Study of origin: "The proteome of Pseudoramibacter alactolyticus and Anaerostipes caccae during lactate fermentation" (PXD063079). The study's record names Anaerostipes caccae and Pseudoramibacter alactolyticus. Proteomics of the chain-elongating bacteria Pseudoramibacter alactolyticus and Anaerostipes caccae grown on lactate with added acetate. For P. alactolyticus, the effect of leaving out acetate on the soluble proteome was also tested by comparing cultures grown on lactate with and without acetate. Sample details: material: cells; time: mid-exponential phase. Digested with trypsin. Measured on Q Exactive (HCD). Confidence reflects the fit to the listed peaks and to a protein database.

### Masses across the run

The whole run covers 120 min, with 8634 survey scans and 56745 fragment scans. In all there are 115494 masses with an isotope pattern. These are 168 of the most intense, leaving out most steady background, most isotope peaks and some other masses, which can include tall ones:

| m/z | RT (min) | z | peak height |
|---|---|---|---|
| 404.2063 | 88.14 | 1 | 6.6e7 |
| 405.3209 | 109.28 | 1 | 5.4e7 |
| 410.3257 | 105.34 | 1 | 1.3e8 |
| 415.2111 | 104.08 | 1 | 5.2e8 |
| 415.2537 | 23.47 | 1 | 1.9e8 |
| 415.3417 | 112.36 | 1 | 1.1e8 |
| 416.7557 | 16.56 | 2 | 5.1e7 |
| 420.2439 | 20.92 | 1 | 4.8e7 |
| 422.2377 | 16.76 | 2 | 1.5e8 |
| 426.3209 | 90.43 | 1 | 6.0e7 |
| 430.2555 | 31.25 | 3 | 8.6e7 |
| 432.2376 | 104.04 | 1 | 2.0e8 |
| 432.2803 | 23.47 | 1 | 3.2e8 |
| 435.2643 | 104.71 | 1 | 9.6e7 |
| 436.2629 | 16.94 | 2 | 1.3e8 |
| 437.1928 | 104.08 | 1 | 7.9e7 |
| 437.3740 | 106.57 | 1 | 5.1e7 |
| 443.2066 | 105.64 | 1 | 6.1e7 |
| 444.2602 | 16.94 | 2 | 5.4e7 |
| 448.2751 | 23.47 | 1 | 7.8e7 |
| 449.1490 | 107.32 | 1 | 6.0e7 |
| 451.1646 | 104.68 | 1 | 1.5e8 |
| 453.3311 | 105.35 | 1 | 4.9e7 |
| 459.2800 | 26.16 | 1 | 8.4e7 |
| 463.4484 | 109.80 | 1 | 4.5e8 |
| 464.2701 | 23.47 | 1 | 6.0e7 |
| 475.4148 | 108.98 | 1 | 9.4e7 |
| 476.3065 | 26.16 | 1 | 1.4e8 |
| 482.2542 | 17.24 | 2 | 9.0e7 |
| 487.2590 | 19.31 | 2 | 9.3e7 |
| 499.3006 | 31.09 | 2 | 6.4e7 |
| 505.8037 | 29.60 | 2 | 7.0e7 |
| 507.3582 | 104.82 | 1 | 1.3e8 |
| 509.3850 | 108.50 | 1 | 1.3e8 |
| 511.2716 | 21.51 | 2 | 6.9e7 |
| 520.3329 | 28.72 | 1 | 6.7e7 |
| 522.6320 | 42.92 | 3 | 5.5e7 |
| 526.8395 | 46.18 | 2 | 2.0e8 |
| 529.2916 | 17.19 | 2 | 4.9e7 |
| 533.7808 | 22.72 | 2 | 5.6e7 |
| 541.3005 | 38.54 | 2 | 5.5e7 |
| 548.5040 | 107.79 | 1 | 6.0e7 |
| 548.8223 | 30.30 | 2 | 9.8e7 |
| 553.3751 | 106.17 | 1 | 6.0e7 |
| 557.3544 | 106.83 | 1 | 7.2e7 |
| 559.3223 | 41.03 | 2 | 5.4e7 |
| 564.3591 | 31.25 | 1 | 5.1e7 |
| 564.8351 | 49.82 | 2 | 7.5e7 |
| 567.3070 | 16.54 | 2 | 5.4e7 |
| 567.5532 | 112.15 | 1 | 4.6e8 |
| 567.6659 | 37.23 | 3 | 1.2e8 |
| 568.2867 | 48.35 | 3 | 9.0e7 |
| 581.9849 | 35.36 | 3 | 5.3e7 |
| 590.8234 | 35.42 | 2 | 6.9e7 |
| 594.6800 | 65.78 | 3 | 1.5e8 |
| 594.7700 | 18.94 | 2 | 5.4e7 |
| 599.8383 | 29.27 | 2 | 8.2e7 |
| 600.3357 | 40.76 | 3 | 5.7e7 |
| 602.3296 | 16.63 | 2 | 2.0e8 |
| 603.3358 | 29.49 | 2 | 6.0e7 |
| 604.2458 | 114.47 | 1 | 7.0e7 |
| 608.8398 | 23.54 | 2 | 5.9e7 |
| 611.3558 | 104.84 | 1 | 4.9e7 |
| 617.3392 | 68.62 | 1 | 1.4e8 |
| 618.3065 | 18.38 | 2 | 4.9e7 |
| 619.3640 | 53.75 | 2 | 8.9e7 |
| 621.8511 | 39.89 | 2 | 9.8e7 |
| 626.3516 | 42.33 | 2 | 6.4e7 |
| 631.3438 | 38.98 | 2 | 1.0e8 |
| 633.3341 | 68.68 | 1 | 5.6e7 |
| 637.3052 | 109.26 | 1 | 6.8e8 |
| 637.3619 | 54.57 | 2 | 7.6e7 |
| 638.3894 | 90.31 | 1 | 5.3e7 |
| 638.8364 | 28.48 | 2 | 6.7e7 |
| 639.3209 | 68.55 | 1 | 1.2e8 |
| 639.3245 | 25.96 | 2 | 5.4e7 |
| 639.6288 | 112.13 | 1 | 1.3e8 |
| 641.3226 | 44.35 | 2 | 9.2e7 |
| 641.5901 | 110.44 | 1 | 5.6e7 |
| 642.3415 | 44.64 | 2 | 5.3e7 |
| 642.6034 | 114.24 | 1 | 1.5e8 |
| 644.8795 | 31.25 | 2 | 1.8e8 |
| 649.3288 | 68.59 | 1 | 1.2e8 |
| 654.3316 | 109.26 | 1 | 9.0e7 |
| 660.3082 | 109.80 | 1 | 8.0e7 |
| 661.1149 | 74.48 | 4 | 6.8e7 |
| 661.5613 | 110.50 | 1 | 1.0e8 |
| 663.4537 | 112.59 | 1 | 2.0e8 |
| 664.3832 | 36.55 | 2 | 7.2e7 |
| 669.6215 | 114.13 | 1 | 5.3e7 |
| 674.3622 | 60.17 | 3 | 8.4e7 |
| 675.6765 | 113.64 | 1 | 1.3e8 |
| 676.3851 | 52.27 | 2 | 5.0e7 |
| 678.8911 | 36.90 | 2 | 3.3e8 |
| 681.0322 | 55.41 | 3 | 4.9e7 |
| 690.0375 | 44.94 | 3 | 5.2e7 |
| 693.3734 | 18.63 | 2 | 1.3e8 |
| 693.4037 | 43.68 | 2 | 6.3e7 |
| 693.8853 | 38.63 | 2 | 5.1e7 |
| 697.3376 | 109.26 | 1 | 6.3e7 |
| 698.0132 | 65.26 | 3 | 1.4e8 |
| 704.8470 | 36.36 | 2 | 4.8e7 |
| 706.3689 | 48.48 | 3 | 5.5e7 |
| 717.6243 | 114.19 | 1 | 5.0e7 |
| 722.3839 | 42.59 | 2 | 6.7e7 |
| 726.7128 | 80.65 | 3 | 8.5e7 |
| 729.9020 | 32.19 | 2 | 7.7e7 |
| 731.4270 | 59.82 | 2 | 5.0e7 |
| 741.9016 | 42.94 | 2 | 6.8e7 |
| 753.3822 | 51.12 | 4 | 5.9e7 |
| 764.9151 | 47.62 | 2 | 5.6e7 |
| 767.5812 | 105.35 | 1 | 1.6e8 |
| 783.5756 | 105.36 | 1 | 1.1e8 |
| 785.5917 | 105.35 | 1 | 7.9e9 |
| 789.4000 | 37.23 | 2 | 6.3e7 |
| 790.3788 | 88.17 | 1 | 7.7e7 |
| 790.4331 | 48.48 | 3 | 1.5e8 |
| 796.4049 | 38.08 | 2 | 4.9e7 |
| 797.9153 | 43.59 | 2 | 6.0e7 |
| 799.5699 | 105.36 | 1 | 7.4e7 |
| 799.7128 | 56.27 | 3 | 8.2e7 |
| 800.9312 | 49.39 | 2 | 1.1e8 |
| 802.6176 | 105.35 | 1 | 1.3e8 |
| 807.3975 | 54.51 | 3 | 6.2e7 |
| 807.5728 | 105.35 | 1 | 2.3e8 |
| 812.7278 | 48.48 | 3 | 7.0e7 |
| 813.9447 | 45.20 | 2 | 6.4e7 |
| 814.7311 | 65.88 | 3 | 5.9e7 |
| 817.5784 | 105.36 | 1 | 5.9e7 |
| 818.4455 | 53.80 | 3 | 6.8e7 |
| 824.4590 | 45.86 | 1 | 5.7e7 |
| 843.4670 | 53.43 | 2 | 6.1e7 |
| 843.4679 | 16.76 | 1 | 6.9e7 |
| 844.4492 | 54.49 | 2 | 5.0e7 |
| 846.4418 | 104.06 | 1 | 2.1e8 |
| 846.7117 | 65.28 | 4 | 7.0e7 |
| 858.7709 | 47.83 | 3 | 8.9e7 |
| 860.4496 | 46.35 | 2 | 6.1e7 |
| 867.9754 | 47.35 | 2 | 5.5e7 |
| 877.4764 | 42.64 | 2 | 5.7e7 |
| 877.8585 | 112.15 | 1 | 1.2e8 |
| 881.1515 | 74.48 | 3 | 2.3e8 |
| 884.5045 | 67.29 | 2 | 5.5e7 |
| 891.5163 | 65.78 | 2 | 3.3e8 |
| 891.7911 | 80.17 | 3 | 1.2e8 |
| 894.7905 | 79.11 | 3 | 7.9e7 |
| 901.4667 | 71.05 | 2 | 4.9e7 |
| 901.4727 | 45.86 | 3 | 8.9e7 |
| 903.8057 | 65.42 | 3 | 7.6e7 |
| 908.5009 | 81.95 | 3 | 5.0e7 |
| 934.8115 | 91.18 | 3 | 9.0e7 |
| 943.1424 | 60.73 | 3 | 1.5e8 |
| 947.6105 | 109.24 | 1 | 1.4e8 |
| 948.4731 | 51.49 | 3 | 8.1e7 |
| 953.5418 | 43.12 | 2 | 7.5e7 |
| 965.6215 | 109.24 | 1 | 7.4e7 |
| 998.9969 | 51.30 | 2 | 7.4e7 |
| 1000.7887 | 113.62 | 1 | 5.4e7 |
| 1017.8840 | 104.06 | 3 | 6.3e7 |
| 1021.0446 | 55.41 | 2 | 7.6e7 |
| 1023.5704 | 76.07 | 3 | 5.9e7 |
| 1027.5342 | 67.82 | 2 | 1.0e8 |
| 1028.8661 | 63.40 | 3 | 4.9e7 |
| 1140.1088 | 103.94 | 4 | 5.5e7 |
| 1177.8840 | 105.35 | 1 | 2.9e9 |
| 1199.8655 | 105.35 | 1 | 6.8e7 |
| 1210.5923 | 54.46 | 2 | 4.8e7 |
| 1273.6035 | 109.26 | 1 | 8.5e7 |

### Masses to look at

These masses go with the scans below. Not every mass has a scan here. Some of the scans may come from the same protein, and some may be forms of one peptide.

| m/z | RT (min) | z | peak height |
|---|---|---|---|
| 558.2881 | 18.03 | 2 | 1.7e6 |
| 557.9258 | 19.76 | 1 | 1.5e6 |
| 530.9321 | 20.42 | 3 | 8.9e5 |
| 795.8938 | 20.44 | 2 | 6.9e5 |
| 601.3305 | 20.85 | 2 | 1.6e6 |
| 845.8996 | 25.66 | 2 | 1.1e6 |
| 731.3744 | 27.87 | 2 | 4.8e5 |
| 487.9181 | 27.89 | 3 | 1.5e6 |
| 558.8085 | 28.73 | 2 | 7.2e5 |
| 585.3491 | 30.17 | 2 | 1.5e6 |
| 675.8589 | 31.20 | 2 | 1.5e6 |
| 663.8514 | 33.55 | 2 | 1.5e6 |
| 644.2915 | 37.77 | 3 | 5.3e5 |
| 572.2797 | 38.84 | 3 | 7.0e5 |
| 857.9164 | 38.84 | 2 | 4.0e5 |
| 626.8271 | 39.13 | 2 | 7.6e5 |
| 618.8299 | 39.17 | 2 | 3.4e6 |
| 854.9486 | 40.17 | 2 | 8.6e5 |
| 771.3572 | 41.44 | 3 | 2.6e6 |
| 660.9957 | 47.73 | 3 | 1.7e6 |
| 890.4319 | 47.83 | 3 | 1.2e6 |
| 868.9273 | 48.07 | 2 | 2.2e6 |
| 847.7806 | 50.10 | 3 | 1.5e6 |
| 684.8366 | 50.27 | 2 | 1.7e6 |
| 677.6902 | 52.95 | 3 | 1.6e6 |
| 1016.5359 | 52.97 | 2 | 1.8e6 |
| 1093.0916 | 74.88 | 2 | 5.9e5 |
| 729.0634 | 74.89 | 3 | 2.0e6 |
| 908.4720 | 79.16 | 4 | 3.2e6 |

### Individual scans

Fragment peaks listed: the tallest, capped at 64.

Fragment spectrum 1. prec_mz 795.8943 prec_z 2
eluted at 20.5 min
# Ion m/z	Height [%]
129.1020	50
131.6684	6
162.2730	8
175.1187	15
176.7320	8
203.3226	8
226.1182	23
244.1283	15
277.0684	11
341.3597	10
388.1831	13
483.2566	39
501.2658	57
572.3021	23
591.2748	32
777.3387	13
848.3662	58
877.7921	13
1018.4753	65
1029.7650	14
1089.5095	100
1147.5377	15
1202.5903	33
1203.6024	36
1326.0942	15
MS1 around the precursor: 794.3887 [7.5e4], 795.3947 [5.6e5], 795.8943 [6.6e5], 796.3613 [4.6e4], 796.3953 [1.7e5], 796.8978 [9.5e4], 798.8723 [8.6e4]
Assignment: SGDKLAGIAADSAEER isolated at M+1
P(correct): 0.90
Other possibilities: -
Source protein: Ethanolamine ammonia-lyase large subunit (eutB, E6MIA1)
Matched peaks:
175.1187  y1+
244.1283  int. DK
388.1831  b4+
483.2566  b5-H2O+
501.2658  b5+
572.3021  b6+
591.2748  y5+
777.3387  y7+
848.3662  y8+
1018.4753  y10+
1089.5095  y11+
1202.5903  y12+
1203.6024  y12+ isotope

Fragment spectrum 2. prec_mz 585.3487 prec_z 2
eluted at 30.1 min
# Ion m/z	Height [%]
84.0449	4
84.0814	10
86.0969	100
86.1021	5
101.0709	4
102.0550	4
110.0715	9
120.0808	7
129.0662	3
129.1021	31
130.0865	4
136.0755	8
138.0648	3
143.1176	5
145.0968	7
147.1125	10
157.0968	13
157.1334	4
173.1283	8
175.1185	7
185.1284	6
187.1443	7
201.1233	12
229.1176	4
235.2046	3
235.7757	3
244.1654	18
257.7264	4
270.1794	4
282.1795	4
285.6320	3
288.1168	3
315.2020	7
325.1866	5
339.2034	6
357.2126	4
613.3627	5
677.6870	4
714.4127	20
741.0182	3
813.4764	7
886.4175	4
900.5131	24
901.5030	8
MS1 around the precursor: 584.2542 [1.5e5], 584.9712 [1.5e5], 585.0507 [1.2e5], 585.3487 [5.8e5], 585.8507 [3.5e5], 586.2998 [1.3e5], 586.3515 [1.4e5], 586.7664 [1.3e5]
Assignment: GVISVTANIAPK
P(correct): 0.99
Other possibilities: -
Source protein: 4-hydroxy-tetrahydrodipicolinate synthase (dapA, E6MK28)
Matched peaks:
84.0814  imm K-NH3
86.0969  imm L/I
129.1021  a2+
130.0865  y1-NH3+
147.1125  y1+
157.0968  b2+
157.1334  int. IA-CO
173.1283  int. IS-CO
185.1284  int. IA
201.1233  int. IS
244.1654  y2+
270.1794  b3+
282.1795  int. IAP
315.2020  y3+
339.2034  b4-H2O+
357.2126  b4+
613.3627  y6+
714.4127  y7+
813.4764  y8+
900.5131  y9+

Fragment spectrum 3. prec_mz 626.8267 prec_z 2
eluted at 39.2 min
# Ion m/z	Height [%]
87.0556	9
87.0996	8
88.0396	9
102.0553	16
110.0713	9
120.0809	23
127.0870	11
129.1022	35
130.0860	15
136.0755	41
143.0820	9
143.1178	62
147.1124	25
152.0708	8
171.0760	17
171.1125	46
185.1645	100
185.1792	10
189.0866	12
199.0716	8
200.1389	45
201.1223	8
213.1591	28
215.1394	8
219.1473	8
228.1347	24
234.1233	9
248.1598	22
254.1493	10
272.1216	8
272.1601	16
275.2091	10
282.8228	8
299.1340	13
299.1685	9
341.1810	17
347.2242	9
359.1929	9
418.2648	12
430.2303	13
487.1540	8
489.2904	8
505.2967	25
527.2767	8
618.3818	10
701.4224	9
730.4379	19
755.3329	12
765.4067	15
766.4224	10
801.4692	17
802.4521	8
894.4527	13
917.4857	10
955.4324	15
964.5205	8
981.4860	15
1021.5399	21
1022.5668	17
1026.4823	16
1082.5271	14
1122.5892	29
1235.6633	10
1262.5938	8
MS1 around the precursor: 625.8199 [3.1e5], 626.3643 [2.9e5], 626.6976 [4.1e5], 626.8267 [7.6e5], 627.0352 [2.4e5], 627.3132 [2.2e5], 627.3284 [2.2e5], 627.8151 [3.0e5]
Assignment: GLTSEM[Oxidation]ISAVTK
P(correct): 0.99
Other possibilities: -
Source protein: Ethanolamine ammonia-lyase large subunit (eutB, E6MIA1)
Matched peaks:
102.0553  imm E
129.1022  y1-H2O+
130.0860  y1-NH3+
143.1178  a2+
147.1124  y1+
171.1125  b2+
248.1598  y2+
254.1493  b3-H2O+
272.1601  b3+
341.1810  b4-H2O+
347.2242  y3+
359.1929  b4+
418.2648  y4+
505.2967  y5+
618.3818  y6+
701.4224  y7-CH4SO+
765.4067  y7+
894.4527  y8+
917.4857  y9-CH4SO+
981.4860  y9+
1082.5271  y10+

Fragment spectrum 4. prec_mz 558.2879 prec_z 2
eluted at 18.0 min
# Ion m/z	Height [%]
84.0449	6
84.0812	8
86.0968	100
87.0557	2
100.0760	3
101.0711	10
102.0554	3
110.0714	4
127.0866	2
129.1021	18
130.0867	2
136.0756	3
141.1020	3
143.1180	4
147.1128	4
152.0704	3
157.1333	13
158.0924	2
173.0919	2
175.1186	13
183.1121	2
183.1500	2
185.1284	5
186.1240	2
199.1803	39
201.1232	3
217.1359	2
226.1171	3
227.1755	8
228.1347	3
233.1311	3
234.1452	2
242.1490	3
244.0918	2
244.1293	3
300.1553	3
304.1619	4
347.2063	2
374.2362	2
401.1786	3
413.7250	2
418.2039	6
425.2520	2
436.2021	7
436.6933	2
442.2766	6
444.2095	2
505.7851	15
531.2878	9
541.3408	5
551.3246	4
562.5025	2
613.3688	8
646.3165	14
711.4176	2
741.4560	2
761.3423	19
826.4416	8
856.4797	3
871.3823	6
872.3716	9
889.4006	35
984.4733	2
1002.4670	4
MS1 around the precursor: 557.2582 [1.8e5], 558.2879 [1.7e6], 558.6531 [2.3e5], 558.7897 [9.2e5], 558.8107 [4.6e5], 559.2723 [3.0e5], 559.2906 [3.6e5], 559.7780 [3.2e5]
Assignment: IIQDDINER
P(correct): 0.99
Other possibilities: -
Source protein: Ethanolamine ammonia-lyase large subunit (eutB, E6MIA1)
Matched peaks:
84.0449  imm E-H2O
86.0968  imm L/I
87.0557  imm N
101.0711  imm Q
102.0554  imm E
158.0924  y1-NH3+
175.1186  y1+
199.1803  a2+
227.1755  b2+
228.1347  int. IN
242.1490  int. IQ
244.0918  int. QD
304.1619  y2+
401.1786  y3-NH3+
418.2039  y3+
436.2021  y7-H2O++
436.6933  y7-NH3++
531.2878  y4+
646.3165  y5+
761.3423  y6+
871.3823  y7-H2O+
872.3716  y7-NH3+
889.4006  y7+
984.4733  y8-H2O+

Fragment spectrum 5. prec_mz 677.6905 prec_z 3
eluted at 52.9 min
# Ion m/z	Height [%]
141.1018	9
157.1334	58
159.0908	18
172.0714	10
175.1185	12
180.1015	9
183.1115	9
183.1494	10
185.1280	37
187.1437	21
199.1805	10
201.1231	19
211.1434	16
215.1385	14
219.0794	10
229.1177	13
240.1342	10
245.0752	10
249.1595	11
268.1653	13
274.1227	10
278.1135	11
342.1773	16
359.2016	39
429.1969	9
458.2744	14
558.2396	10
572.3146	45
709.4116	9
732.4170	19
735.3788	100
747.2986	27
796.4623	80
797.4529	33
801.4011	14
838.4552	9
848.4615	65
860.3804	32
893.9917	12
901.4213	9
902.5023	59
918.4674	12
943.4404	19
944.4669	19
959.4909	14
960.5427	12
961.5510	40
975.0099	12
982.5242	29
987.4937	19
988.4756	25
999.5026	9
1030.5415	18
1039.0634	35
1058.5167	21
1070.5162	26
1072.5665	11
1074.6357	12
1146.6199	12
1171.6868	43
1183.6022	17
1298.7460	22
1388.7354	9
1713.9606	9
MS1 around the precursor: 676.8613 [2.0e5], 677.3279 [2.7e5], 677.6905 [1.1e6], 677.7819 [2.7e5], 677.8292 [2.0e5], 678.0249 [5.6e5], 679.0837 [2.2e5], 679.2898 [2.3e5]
Assignment: AIADSC[Carbamidomethyl]ELPLIIYNVPSR
P(correct): 0.99
Other possibilities: -
Source protein: 4-hydroxy-tetrahydrodipicolinate synthase (dapA, E6MK28)
Matched peaks:
157.1334  a2+
175.1185  y1+
183.1494  int. LP-CO
185.1280  b2+
211.1434  int. LP
278.1135  int. YN
342.1773  y3-NH3+
359.2016  y3+
458.2744  y4+
572.3146  y5+
735.3788  y6+
747.2986  b7+
848.4615  y7+
860.3804  b8+
961.5510  y8+
1070.5162  b10+
1074.6357  y9+
1171.6868  y10+
1183.6022  b11+

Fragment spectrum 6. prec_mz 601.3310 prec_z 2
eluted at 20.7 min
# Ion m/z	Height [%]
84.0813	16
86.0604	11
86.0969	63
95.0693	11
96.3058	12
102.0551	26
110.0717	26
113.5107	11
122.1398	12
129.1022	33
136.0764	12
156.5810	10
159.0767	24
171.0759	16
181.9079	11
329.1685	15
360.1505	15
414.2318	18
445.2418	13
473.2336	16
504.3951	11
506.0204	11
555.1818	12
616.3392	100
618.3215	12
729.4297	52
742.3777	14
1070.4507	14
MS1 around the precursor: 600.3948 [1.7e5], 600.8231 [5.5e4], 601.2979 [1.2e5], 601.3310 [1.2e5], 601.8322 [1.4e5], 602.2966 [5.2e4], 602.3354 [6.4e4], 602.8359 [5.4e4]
Assignment: TGSNILPATTAR
P(correct): 0.90
Other possibilities: -
Source protein: 4-hydroxy-tetrahydrodipicolinate synthase (dapA, E6MK28)
Matched peaks:
86.0969  imm L/I
159.0767  b2+
360.1505  b4+
445.2418  a5+
473.2336  b5+
616.3392  y6+
729.4297  y7+

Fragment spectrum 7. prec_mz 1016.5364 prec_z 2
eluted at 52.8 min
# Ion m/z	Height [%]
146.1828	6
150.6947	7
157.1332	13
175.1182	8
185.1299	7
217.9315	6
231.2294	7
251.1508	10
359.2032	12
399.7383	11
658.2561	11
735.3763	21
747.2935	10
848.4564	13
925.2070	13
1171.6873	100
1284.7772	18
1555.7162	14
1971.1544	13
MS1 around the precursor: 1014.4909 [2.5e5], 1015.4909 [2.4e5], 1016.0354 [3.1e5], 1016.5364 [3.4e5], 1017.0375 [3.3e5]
Assignment: AIADSC[Carbamidomethyl]ELPLIIYNVPSR isolated at M+1
P(correct): 0.90
Other possibilities: -
Source protein: 4-hydroxy-tetrahydrodipicolinate synthase (dapA, E6MK28)
Matched peaks:
157.1332  a2+
175.1182  y1+
185.1299  b2+
359.2032  y3+
735.3763  y6+
747.2935  b7+
848.4564  y7+
1171.6873  y10+
1284.7772  y11+

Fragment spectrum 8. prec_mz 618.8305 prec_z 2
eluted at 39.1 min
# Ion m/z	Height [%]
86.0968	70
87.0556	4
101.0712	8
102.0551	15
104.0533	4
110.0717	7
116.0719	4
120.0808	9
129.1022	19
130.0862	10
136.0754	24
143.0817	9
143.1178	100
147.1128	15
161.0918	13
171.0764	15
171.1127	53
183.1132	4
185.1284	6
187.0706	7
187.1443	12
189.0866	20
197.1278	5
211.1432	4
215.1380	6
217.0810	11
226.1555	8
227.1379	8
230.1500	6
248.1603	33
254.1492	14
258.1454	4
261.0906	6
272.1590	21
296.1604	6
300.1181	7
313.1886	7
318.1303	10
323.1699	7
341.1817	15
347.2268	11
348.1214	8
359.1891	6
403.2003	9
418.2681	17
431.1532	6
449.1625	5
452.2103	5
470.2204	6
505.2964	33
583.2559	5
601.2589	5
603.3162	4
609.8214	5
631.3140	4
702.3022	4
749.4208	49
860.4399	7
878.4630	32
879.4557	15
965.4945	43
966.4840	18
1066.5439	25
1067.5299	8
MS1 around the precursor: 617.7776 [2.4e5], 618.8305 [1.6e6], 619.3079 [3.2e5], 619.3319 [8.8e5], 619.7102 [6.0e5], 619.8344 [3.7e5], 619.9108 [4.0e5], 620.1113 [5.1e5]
Relative to scan 3, this peptide measures about 15.99 Da lighter. Recurring here: that scan's b2+, b3+, b4+, y1+, y2+, y3+, y4+ and y5+. Moved by the same mass: that scan's y7+ to 749.4208, y8+ to 878.4630, y9+ to 965.4945, y10+ to 1066.5439.
Assignment: GLTSEMISAVTK
P(correct): 0.99
Other possibilities: -
Source protein: Ethanolamine ammonia-lyase large subunit (eutB, E6MIA1)
Matched peaks:
86.0968  imm L/I
102.0551  imm E
104.0533  imm M
129.1022  y1-H2O+
130.0862  y1-NH3+
143.1178  a2+
147.1128  y1+
161.0918  int. TS-CO
171.0764  int. TS-H2O
171.1127  b2+
187.1443  int. LT-CO
189.0866  int. TS
197.1278  int. LT-H2O
215.1380  int. LT
217.0810  int. SE
230.1500  y2-H2O+
248.1603  y2+
254.1492  b3-H2O+
258.1454  int. SAV
261.0906  int. EM
272.1590  b3+
300.1181  int. TSE-H2O
318.1303  int. TSE
341.1817  b4-H2O+
347.2268  y3+
348.1214  int. SEM
359.1891  b4+
403.2003  int. MISA
418.2681  y4+
470.2204  b5-H2O+
505.2964  y5+
601.2589  b6-H2O+
609.8214  p-H2O++
749.4208  y7+
878.4630  y8+
965.4945  y9+
1066.5439  y10+

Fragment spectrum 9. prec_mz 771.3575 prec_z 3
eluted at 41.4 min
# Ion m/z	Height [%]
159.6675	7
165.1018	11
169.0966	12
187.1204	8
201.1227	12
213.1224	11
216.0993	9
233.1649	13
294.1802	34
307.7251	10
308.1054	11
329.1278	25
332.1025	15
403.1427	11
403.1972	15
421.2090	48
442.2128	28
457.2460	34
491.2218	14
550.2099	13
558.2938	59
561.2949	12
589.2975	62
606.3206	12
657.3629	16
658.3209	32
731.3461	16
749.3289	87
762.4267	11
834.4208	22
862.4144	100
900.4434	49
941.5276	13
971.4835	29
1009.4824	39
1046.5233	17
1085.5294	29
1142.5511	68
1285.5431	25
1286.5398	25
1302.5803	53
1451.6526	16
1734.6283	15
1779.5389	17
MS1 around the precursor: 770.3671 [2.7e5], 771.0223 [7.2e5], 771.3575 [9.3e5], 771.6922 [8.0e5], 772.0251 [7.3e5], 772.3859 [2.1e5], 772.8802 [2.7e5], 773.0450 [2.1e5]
Assignment: not identified

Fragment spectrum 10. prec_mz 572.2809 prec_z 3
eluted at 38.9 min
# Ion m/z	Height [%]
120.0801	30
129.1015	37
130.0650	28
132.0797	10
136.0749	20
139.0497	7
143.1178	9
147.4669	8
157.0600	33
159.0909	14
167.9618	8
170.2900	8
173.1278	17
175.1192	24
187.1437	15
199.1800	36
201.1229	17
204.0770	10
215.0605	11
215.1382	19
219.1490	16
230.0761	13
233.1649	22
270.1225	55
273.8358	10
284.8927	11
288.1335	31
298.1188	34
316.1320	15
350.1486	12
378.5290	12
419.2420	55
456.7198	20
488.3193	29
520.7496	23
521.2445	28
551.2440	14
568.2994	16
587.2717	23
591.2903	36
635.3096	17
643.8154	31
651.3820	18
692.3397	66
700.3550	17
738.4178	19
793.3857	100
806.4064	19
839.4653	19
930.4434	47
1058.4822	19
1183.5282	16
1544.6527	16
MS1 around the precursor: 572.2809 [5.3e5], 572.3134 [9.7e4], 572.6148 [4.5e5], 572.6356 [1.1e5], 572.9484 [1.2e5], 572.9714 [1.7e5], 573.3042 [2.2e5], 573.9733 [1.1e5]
Assignment: EWLLDQHTTGDMIR
P(correct): 0.99
Other possibilities: -
Source protein: Ethanolamine ammonia-lyase large subunit (eutB, E6MIA1)
Matched peaks:
159.0909  imm W
175.1192  y1+
288.1335  a2+
298.1188  b2-H2O+
316.1320  b2+
419.2420  y3+
456.7198  y8-H2O++
520.7496  y9-H2O++
521.2445  y9-NH3++
587.2717  y10++
591.2903  y5+
635.3096  y11-NH3++
643.8154  y11++
692.3397  y6+
700.3550  y12++
793.3857  y7+
930.4434  y8+

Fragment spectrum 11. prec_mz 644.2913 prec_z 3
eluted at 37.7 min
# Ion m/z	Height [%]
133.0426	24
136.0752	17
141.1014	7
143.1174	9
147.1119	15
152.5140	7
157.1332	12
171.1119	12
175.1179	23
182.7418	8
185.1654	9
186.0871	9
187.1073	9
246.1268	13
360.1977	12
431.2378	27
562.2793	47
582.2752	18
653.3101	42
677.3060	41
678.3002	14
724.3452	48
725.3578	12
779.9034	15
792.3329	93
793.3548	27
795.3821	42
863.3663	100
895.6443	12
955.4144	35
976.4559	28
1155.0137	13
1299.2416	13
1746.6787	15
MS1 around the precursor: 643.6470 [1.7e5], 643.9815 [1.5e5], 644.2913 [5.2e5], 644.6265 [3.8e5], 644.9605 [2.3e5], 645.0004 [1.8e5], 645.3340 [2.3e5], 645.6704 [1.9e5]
Assignment: AMHELAAAC[Carbamidomethyl]LADDMANAR
P(correct): 0.99
Other possibilities: -
Source protein: 4-hydroxy-tetrahydrodipicolinate synthase (dapA, E6MK28)
Matched peaks:
133.0426  imm C(cam)
175.1179  y1+
186.0871  int. AN
360.1977  y3+
431.2378  y4+
562.2793  y5+
582.2752  b5+
653.3101  b6+
677.3060  y6+
724.3452  b7+
792.3329  y7+
795.3821  b8+
863.3663  y8+
955.4144  b9+
976.4559  y9+

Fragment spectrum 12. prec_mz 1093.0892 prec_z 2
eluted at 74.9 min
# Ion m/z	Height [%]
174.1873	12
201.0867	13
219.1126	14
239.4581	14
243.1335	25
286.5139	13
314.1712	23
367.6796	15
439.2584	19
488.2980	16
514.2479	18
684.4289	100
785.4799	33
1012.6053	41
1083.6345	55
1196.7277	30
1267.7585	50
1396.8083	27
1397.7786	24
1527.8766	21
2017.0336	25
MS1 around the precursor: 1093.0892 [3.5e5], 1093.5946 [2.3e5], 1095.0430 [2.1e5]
Assignment: EALEAFQEALANITPVLEVK
P(correct): 0.99
Other possibilities: -
Source protein: Small ribosomal subunit protein uS7 (rpsG, E6MHN6)
Matched peaks:
201.0867  b2+
219.1126  int. AF
243.1335  int. LE
314.1712  b3+
439.2584  int. PVLE
514.2479  b5+
684.4289  y6+
785.4799  y7+
1012.6053  y9+
1083.6345  y10+
1196.7277  y11+
1267.7585  y12+
1396.8083  y13+

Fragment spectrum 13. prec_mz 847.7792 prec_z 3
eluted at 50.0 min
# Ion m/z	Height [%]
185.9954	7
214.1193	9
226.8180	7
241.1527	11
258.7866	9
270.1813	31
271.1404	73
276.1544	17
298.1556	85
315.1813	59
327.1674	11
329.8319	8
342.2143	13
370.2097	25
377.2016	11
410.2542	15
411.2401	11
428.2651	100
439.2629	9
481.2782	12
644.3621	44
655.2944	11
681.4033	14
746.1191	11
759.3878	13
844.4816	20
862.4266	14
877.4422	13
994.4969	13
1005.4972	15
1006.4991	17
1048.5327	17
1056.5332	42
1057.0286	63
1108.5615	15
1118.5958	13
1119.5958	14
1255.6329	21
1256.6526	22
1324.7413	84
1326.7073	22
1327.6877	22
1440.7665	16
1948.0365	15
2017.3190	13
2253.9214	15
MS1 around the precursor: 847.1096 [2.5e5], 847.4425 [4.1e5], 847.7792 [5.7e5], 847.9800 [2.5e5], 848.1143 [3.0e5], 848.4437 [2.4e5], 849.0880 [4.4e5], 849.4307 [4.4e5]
Assignment: WKIPTQC[Carbamidomethyl]SVLAHIQTQMGAIEK isolated at M+2
P(correct): 0.90
Other possibilities: -
Source protein: Ethanolamine ammonia-lyase large subunit (eutB, E6MIA1)
Matched peaks:
276.1544  y2+
298.1556  b2-NH3+
315.1813  b2+
327.1674  int. PTQ
410.2542  b3-H2O+
411.2401  b3-NH3+
428.2651  b3+
759.3878  b13-NH3++
877.4422  y8+
1005.4972  y9+
1006.4991  y9+ isotope
1056.5332  y19++
1057.0286  y19++ isotope
1118.5958  y10+
1119.5958  y10+ isotope
1255.6329  y11+

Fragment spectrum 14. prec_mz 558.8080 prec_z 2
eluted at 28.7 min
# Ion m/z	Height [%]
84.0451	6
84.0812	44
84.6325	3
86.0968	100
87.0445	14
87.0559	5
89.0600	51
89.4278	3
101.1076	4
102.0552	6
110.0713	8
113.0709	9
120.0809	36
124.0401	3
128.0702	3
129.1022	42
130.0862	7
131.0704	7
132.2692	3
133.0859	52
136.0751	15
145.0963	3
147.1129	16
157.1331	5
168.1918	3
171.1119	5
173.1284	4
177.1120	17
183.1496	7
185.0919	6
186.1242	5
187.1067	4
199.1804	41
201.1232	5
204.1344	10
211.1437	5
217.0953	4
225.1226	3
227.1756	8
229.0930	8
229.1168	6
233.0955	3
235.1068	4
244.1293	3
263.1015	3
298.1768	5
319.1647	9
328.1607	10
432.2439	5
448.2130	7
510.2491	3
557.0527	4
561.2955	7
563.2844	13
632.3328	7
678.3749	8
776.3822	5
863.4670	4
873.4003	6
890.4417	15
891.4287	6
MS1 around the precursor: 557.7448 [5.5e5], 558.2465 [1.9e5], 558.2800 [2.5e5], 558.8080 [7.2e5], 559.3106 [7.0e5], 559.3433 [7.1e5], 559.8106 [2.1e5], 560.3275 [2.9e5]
Assignment: LINNVMLDGK
P(correct): 0.99
Other possibilities: -
Source protein: Small ribosomal subunit protein uS7 (rpsG, E6MHN6)
Matched peaks:
84.0812  imm K-NH3
86.0968  imm L/I
87.0559  imm N
101.1076  imm K
129.1022  y1-H2O+
130.0862  y1-NH3+
147.1129  y1+
186.1242  y2-H2O+
187.1067  y2-NH3+
199.1804  a2+
204.1344  y2+
227.1756  b2+
319.1647  y3+
328.1607  int. NNV
432.2439  y4+
563.2844  y5+
890.4417  y8+

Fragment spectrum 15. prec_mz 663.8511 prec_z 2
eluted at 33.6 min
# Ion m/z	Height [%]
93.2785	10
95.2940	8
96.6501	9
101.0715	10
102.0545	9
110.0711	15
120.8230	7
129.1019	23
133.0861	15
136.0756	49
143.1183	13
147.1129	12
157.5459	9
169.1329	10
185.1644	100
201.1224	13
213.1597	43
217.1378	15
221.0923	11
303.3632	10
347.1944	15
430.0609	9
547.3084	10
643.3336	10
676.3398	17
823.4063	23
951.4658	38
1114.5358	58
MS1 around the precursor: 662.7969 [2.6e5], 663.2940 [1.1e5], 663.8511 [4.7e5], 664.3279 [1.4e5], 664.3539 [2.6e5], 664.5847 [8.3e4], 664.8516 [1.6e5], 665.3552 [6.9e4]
Assignment: IVYGAFETVAEK
P(correct): 0.99
Other possibilities: -
Source protein: Small ribosomal subunit protein uS7 (rpsG, E6MHN6)
Matched peaks:
102.0545  imm E
129.1019  y1-H2O+
136.0756  imm Y
147.1129  y1+
185.1644  a2+
201.1224  int. TV
213.1597  b2+
221.0923  int. YG
347.1944  y3+
547.3084  y5+
676.3398  y6+
823.4063  y7+
951.4658  y9+
1114.5358  y10+

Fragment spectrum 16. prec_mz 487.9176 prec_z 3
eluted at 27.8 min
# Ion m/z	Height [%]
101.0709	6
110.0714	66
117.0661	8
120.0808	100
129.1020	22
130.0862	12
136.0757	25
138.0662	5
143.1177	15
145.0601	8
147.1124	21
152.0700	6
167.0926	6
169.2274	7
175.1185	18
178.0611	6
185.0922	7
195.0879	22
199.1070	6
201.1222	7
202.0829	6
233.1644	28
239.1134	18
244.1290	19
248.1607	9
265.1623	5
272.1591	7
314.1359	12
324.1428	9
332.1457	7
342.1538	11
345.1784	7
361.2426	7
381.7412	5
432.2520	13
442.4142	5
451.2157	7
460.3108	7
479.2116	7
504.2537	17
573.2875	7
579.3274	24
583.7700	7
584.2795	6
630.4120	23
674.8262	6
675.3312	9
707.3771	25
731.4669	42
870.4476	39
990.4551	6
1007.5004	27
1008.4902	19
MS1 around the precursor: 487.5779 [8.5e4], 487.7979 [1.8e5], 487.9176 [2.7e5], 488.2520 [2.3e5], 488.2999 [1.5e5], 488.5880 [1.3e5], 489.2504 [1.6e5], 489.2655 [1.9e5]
Assignment: LFGHHYQFGSIR
P(correct): 0.99
Other possibilities: -
Source protein: Ethanolamine ammonia-lyase large subunit (eutB, E6MIA1)
Matched peaks:
101.0709  imm Q
110.0714  imm H
117.0661  int. GS-CO
120.0808  imm F
136.0757  imm Y
145.0601  int. GS
167.0926  int. GH-CO
175.1185  y1+
195.0879  int. GH
201.1222  int. SI
233.1644  a2+
332.1457  int. GHH
342.1538  int. FGH
432.2520  y4+
479.2116  int. FGHH
504.2537  y8++
579.3274  y5+
674.8262  y11++
675.3312  y11++ isotope
707.3771  y6+
870.4476  y7+
990.4551  y8-NH3+
1007.5004  y8+

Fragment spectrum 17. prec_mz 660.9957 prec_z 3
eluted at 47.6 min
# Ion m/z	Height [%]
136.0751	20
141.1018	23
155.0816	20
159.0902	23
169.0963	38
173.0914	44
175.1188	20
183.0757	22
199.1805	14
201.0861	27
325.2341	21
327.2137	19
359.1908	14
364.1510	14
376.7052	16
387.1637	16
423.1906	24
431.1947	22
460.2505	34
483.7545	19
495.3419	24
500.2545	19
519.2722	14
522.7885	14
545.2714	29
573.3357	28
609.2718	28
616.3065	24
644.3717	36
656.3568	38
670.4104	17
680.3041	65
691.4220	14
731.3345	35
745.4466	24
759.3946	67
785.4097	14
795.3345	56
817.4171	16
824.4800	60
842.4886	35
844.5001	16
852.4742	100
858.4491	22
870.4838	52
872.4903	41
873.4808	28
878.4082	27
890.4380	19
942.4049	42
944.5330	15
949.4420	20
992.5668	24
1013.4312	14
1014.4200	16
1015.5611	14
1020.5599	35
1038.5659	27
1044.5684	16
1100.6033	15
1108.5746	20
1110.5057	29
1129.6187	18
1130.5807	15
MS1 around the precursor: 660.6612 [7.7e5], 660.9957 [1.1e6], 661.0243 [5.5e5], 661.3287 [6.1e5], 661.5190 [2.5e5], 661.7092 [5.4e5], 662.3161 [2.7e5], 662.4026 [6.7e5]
Assignment: EAFGLRPVPAFDAWM[Oxidation]EK isolated at M+1
P(correct): 0.98
Other possibilities: -
Source protein: Ethanolamine ammonia-lyase large subunit (eutB, E6MIA1)
Matched peaks:
159.0902  imm W
173.0914  a2+
183.0757  b2-H2O+
201.0861  b2+
327.2137  int. GLR
359.1908  y3-CH4SO+
387.1637  b4-H2O+
423.1906  y3+
431.1947  int. PAFD
500.2545  b5-H2O+
545.2714  y4-CH4SO+
609.2718  y4+
616.3065  y5-CH4SO+
656.3568  b6-H2O+
680.3041  y5+
731.3345  y6-CH4SO+
795.3345  y6+
842.4886  a8+
852.4742  b8-H2O+
858.4491  y15-CH4SO++
870.4838  b8+
878.4082  y7-CH4SO+
890.4380  y15++
942.4049  y7+
949.4420  y8-CH4SO+
1013.4312  y8+
1020.5599  b10-H2O+
1038.5659  b10+
1110.5057  y9+

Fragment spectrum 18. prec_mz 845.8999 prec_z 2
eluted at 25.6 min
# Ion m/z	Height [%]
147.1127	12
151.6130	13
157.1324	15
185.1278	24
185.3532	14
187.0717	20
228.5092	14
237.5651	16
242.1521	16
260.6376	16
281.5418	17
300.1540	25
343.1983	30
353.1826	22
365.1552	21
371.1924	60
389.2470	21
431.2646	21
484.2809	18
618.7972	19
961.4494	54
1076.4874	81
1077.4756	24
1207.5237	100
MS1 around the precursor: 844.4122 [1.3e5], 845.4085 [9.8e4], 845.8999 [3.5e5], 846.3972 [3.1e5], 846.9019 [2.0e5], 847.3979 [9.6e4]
Assignment: LAGEIMDAC[Carbamidomethyl]NNAGGAVK
P(correct): 0.99
Other possibilities: -
Source protein: Small ribosomal subunit protein uS7 (rpsG, E6MHN6)
Matched peaks:
147.1127  y1+
157.1324  a2+
185.1278  b2+
187.0717  int. GE
242.1521  b3+
300.1540  int. GEI
343.1983  a4+
353.1826  b4-H2O+
371.1924  b4+
431.2646  y5+
484.2809  b5+
961.4494  y10+
1076.4874  y11+
1207.5237  y12+

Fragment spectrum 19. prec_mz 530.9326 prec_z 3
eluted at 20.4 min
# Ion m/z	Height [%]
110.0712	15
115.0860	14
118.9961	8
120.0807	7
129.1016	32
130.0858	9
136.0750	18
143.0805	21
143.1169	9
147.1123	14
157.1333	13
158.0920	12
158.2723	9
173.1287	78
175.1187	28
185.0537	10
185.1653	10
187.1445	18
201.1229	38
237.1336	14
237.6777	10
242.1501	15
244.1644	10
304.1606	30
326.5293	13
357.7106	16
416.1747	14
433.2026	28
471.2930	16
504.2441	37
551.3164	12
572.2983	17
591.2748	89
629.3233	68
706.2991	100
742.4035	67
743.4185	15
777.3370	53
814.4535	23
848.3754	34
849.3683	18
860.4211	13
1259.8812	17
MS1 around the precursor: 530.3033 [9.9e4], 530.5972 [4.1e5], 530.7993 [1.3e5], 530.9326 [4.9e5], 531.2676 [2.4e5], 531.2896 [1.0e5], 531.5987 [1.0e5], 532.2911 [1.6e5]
Assignment: SGDKLAGIAADSAEER isolated at M+1
P(correct): 0.99
Other possibilities: -
Source protein: Ethanolamine ammonia-lyase large subunit (eutB, E6MIA1)
Matched peaks:
115.0860  int. AA-CO
143.0805  int. AA
158.0920  y1-NH3+
175.1187  y1+
242.1501  int. LAG
304.1606  y2+
416.1747  y3-NH3+
433.2026  y3+
504.2441  y4+
572.2983  b6+
591.2748  y5+
629.3233  b7+
706.2991  y6+
742.4035  b8+
777.3370  y7+
848.3754  y8+

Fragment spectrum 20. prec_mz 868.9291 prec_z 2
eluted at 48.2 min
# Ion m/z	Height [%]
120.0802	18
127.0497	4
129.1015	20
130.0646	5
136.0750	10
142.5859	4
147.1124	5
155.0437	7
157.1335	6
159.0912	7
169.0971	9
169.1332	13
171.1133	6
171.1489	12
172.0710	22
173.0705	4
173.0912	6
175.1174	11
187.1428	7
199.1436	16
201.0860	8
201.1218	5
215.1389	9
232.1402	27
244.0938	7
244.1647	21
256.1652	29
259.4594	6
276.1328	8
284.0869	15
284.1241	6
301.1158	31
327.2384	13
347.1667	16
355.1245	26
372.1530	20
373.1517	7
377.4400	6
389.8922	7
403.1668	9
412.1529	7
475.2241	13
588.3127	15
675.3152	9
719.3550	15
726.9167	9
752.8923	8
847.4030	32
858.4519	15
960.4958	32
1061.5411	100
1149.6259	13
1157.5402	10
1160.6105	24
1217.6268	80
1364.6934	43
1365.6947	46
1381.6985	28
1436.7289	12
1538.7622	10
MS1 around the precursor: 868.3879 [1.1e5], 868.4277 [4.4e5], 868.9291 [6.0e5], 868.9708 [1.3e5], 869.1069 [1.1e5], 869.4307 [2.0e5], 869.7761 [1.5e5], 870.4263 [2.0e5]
Assignment: GNEAFGVTIQMLQDGR isolated at M+1
P(correct): 0.99
Other possibilities: -
Source protein: Ethanolamine ammonia-lyase large subunit (eutB, E6MIA1)
Matched peaks:
120.0802  imm F
155.0437  b2-NH3+
172.0710  b2+
173.0912  int. EA-CO
175.1174  y1+
187.1428  int. TI-CO
201.0860  int. EA
201.1218  int. VT
215.1389  int. TI
232.1402  y2+
244.0938  int. NE
276.1328  int. AFG
284.0869  b3-NH3+
301.1158  b3+
347.1667  y3+
355.1245  b4-NH3+
372.1530  b4+
475.2241  y4+
588.3127  y5+
675.3152  b7+
719.3550  y6+
847.4030  y7+
960.4958  y8+
1061.5411  y9+
1160.6105  y10+
1217.6268  y11+
1364.6934  y12+
1365.6947  y12+ isotope

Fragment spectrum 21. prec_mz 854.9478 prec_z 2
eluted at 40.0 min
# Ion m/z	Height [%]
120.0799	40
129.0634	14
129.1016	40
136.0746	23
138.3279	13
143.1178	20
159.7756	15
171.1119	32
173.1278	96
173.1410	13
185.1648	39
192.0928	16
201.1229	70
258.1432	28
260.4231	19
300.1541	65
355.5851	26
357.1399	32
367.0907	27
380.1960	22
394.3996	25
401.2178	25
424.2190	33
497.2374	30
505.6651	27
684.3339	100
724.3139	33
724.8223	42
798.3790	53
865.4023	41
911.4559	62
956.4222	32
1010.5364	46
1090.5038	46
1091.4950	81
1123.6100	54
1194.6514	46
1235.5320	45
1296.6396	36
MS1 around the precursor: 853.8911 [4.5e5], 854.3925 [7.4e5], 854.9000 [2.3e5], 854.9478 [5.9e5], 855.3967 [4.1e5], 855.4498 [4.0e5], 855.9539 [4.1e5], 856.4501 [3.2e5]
Assignment: TVGADAALVINPYYNK
P(correct): 0.99
Other possibilities: -
Source protein: 4-hydroxy-tetrahydrodipicolinate synthase (dapA, E6MK28)
Matched peaks:
129.1016  y1-H2O+
136.0746  imm Y
173.1278  a2+
201.1229  b2+
258.1432  b3+
424.2190  y3+
497.2374  b6-H2O+
684.3339  y5+
798.3790  y6+
911.4559  y7+
1010.5364  y8+
1123.6100  y9+
1194.6514  y10+

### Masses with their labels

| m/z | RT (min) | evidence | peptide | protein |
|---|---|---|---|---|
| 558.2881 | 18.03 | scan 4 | IIQDDINER | eutB |
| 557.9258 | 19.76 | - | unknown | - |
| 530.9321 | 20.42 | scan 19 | SGDKLAGIAADSAEER isolated at M+1 | eutB |
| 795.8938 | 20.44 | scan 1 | SGDKLAGIAADSAEER isolated at M+1 | eutB |
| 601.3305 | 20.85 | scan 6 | TGSNILPATTAR | dapA |
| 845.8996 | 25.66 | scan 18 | LAGEIMDAC[Carbamidomethyl]NNAGGAVK | rpsG |
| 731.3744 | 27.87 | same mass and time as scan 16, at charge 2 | LFGHHYQFGSIR | eutB |
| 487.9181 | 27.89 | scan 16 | LFGHHYQFGSIR | eutB |
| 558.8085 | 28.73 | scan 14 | LINNVMLDGK | rpsG |
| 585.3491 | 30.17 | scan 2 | GVISVTANIAPK | dapA |
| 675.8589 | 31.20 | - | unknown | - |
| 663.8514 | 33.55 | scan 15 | IVYGAFETVAEK | rpsG |
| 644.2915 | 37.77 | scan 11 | AMHELAAAC[Carbamidomethyl]LADDMANAR | dapA |
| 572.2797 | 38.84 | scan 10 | EWLLDQHTTGDMIR | eutB |
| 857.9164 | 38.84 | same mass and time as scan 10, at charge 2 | EWLLDQHTTGDMIR | eutB |
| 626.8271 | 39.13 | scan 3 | GLTSEM[Oxidation]ISAVTK | eutB |
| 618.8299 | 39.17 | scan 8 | GLTSEMISAVTK | eutB |
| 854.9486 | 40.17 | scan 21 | TVGADAALVINPYYNK | dapA |
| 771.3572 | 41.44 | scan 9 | unknown | - |
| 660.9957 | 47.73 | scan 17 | EAFGLRPVPAFDAWM[Oxidation]EK isolated at M+1 | eutB |
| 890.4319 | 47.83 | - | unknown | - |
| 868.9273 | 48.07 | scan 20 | GNEAFGVTIQMLQDGR isolated at M+1 | eutB |
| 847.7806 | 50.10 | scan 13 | WKIPTQC[Carbamidomethyl]SVLAHIQTQMGAIEK isolated at M+2 | eutB |
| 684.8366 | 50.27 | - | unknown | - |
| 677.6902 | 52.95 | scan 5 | AIADSC[Carbamidomethyl]ELPLIIYNVPSR | dapA |
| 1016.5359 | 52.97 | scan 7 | AIADSC[Carbamidomethyl]ELPLIIYNVPSR isolated at M+1 | dapA |
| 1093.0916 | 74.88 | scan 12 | EALEAFQEALANITPVLEVK | rpsG |
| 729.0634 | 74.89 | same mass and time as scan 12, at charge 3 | EALEAFQEALANITPVLEVK | rpsG |
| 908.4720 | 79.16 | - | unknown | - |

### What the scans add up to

- Scans 1, 3, 4, 8, 10, 13, 16, 17, 19 and 20: 8 peptides of Ethanolamine ammonia-lyase large subunit (eutB, E6MIA1). These scans cover residues 7-18, 29-44, 75-83, 98-111, 116-127, 216-237, 255-270 and 418-434 of its 455 residues.
- Scans 2, 5, 6, 7, 11 and 21: 5 peptides of 4-hydroxy-tetrahydrodipicolinate synthase (dapA, E6MK28). These scans cover residues 97-112, 124-153 and 205-234 of its 296 residues.
- Scans 12, 14, 15 and 18: 4 peptides of Small ribosomal subunit protein uS7 (rpsG, E6MHN6). These scans cover residues 26-35, 42-53, 57-76 and 120-136 of its 156 residues.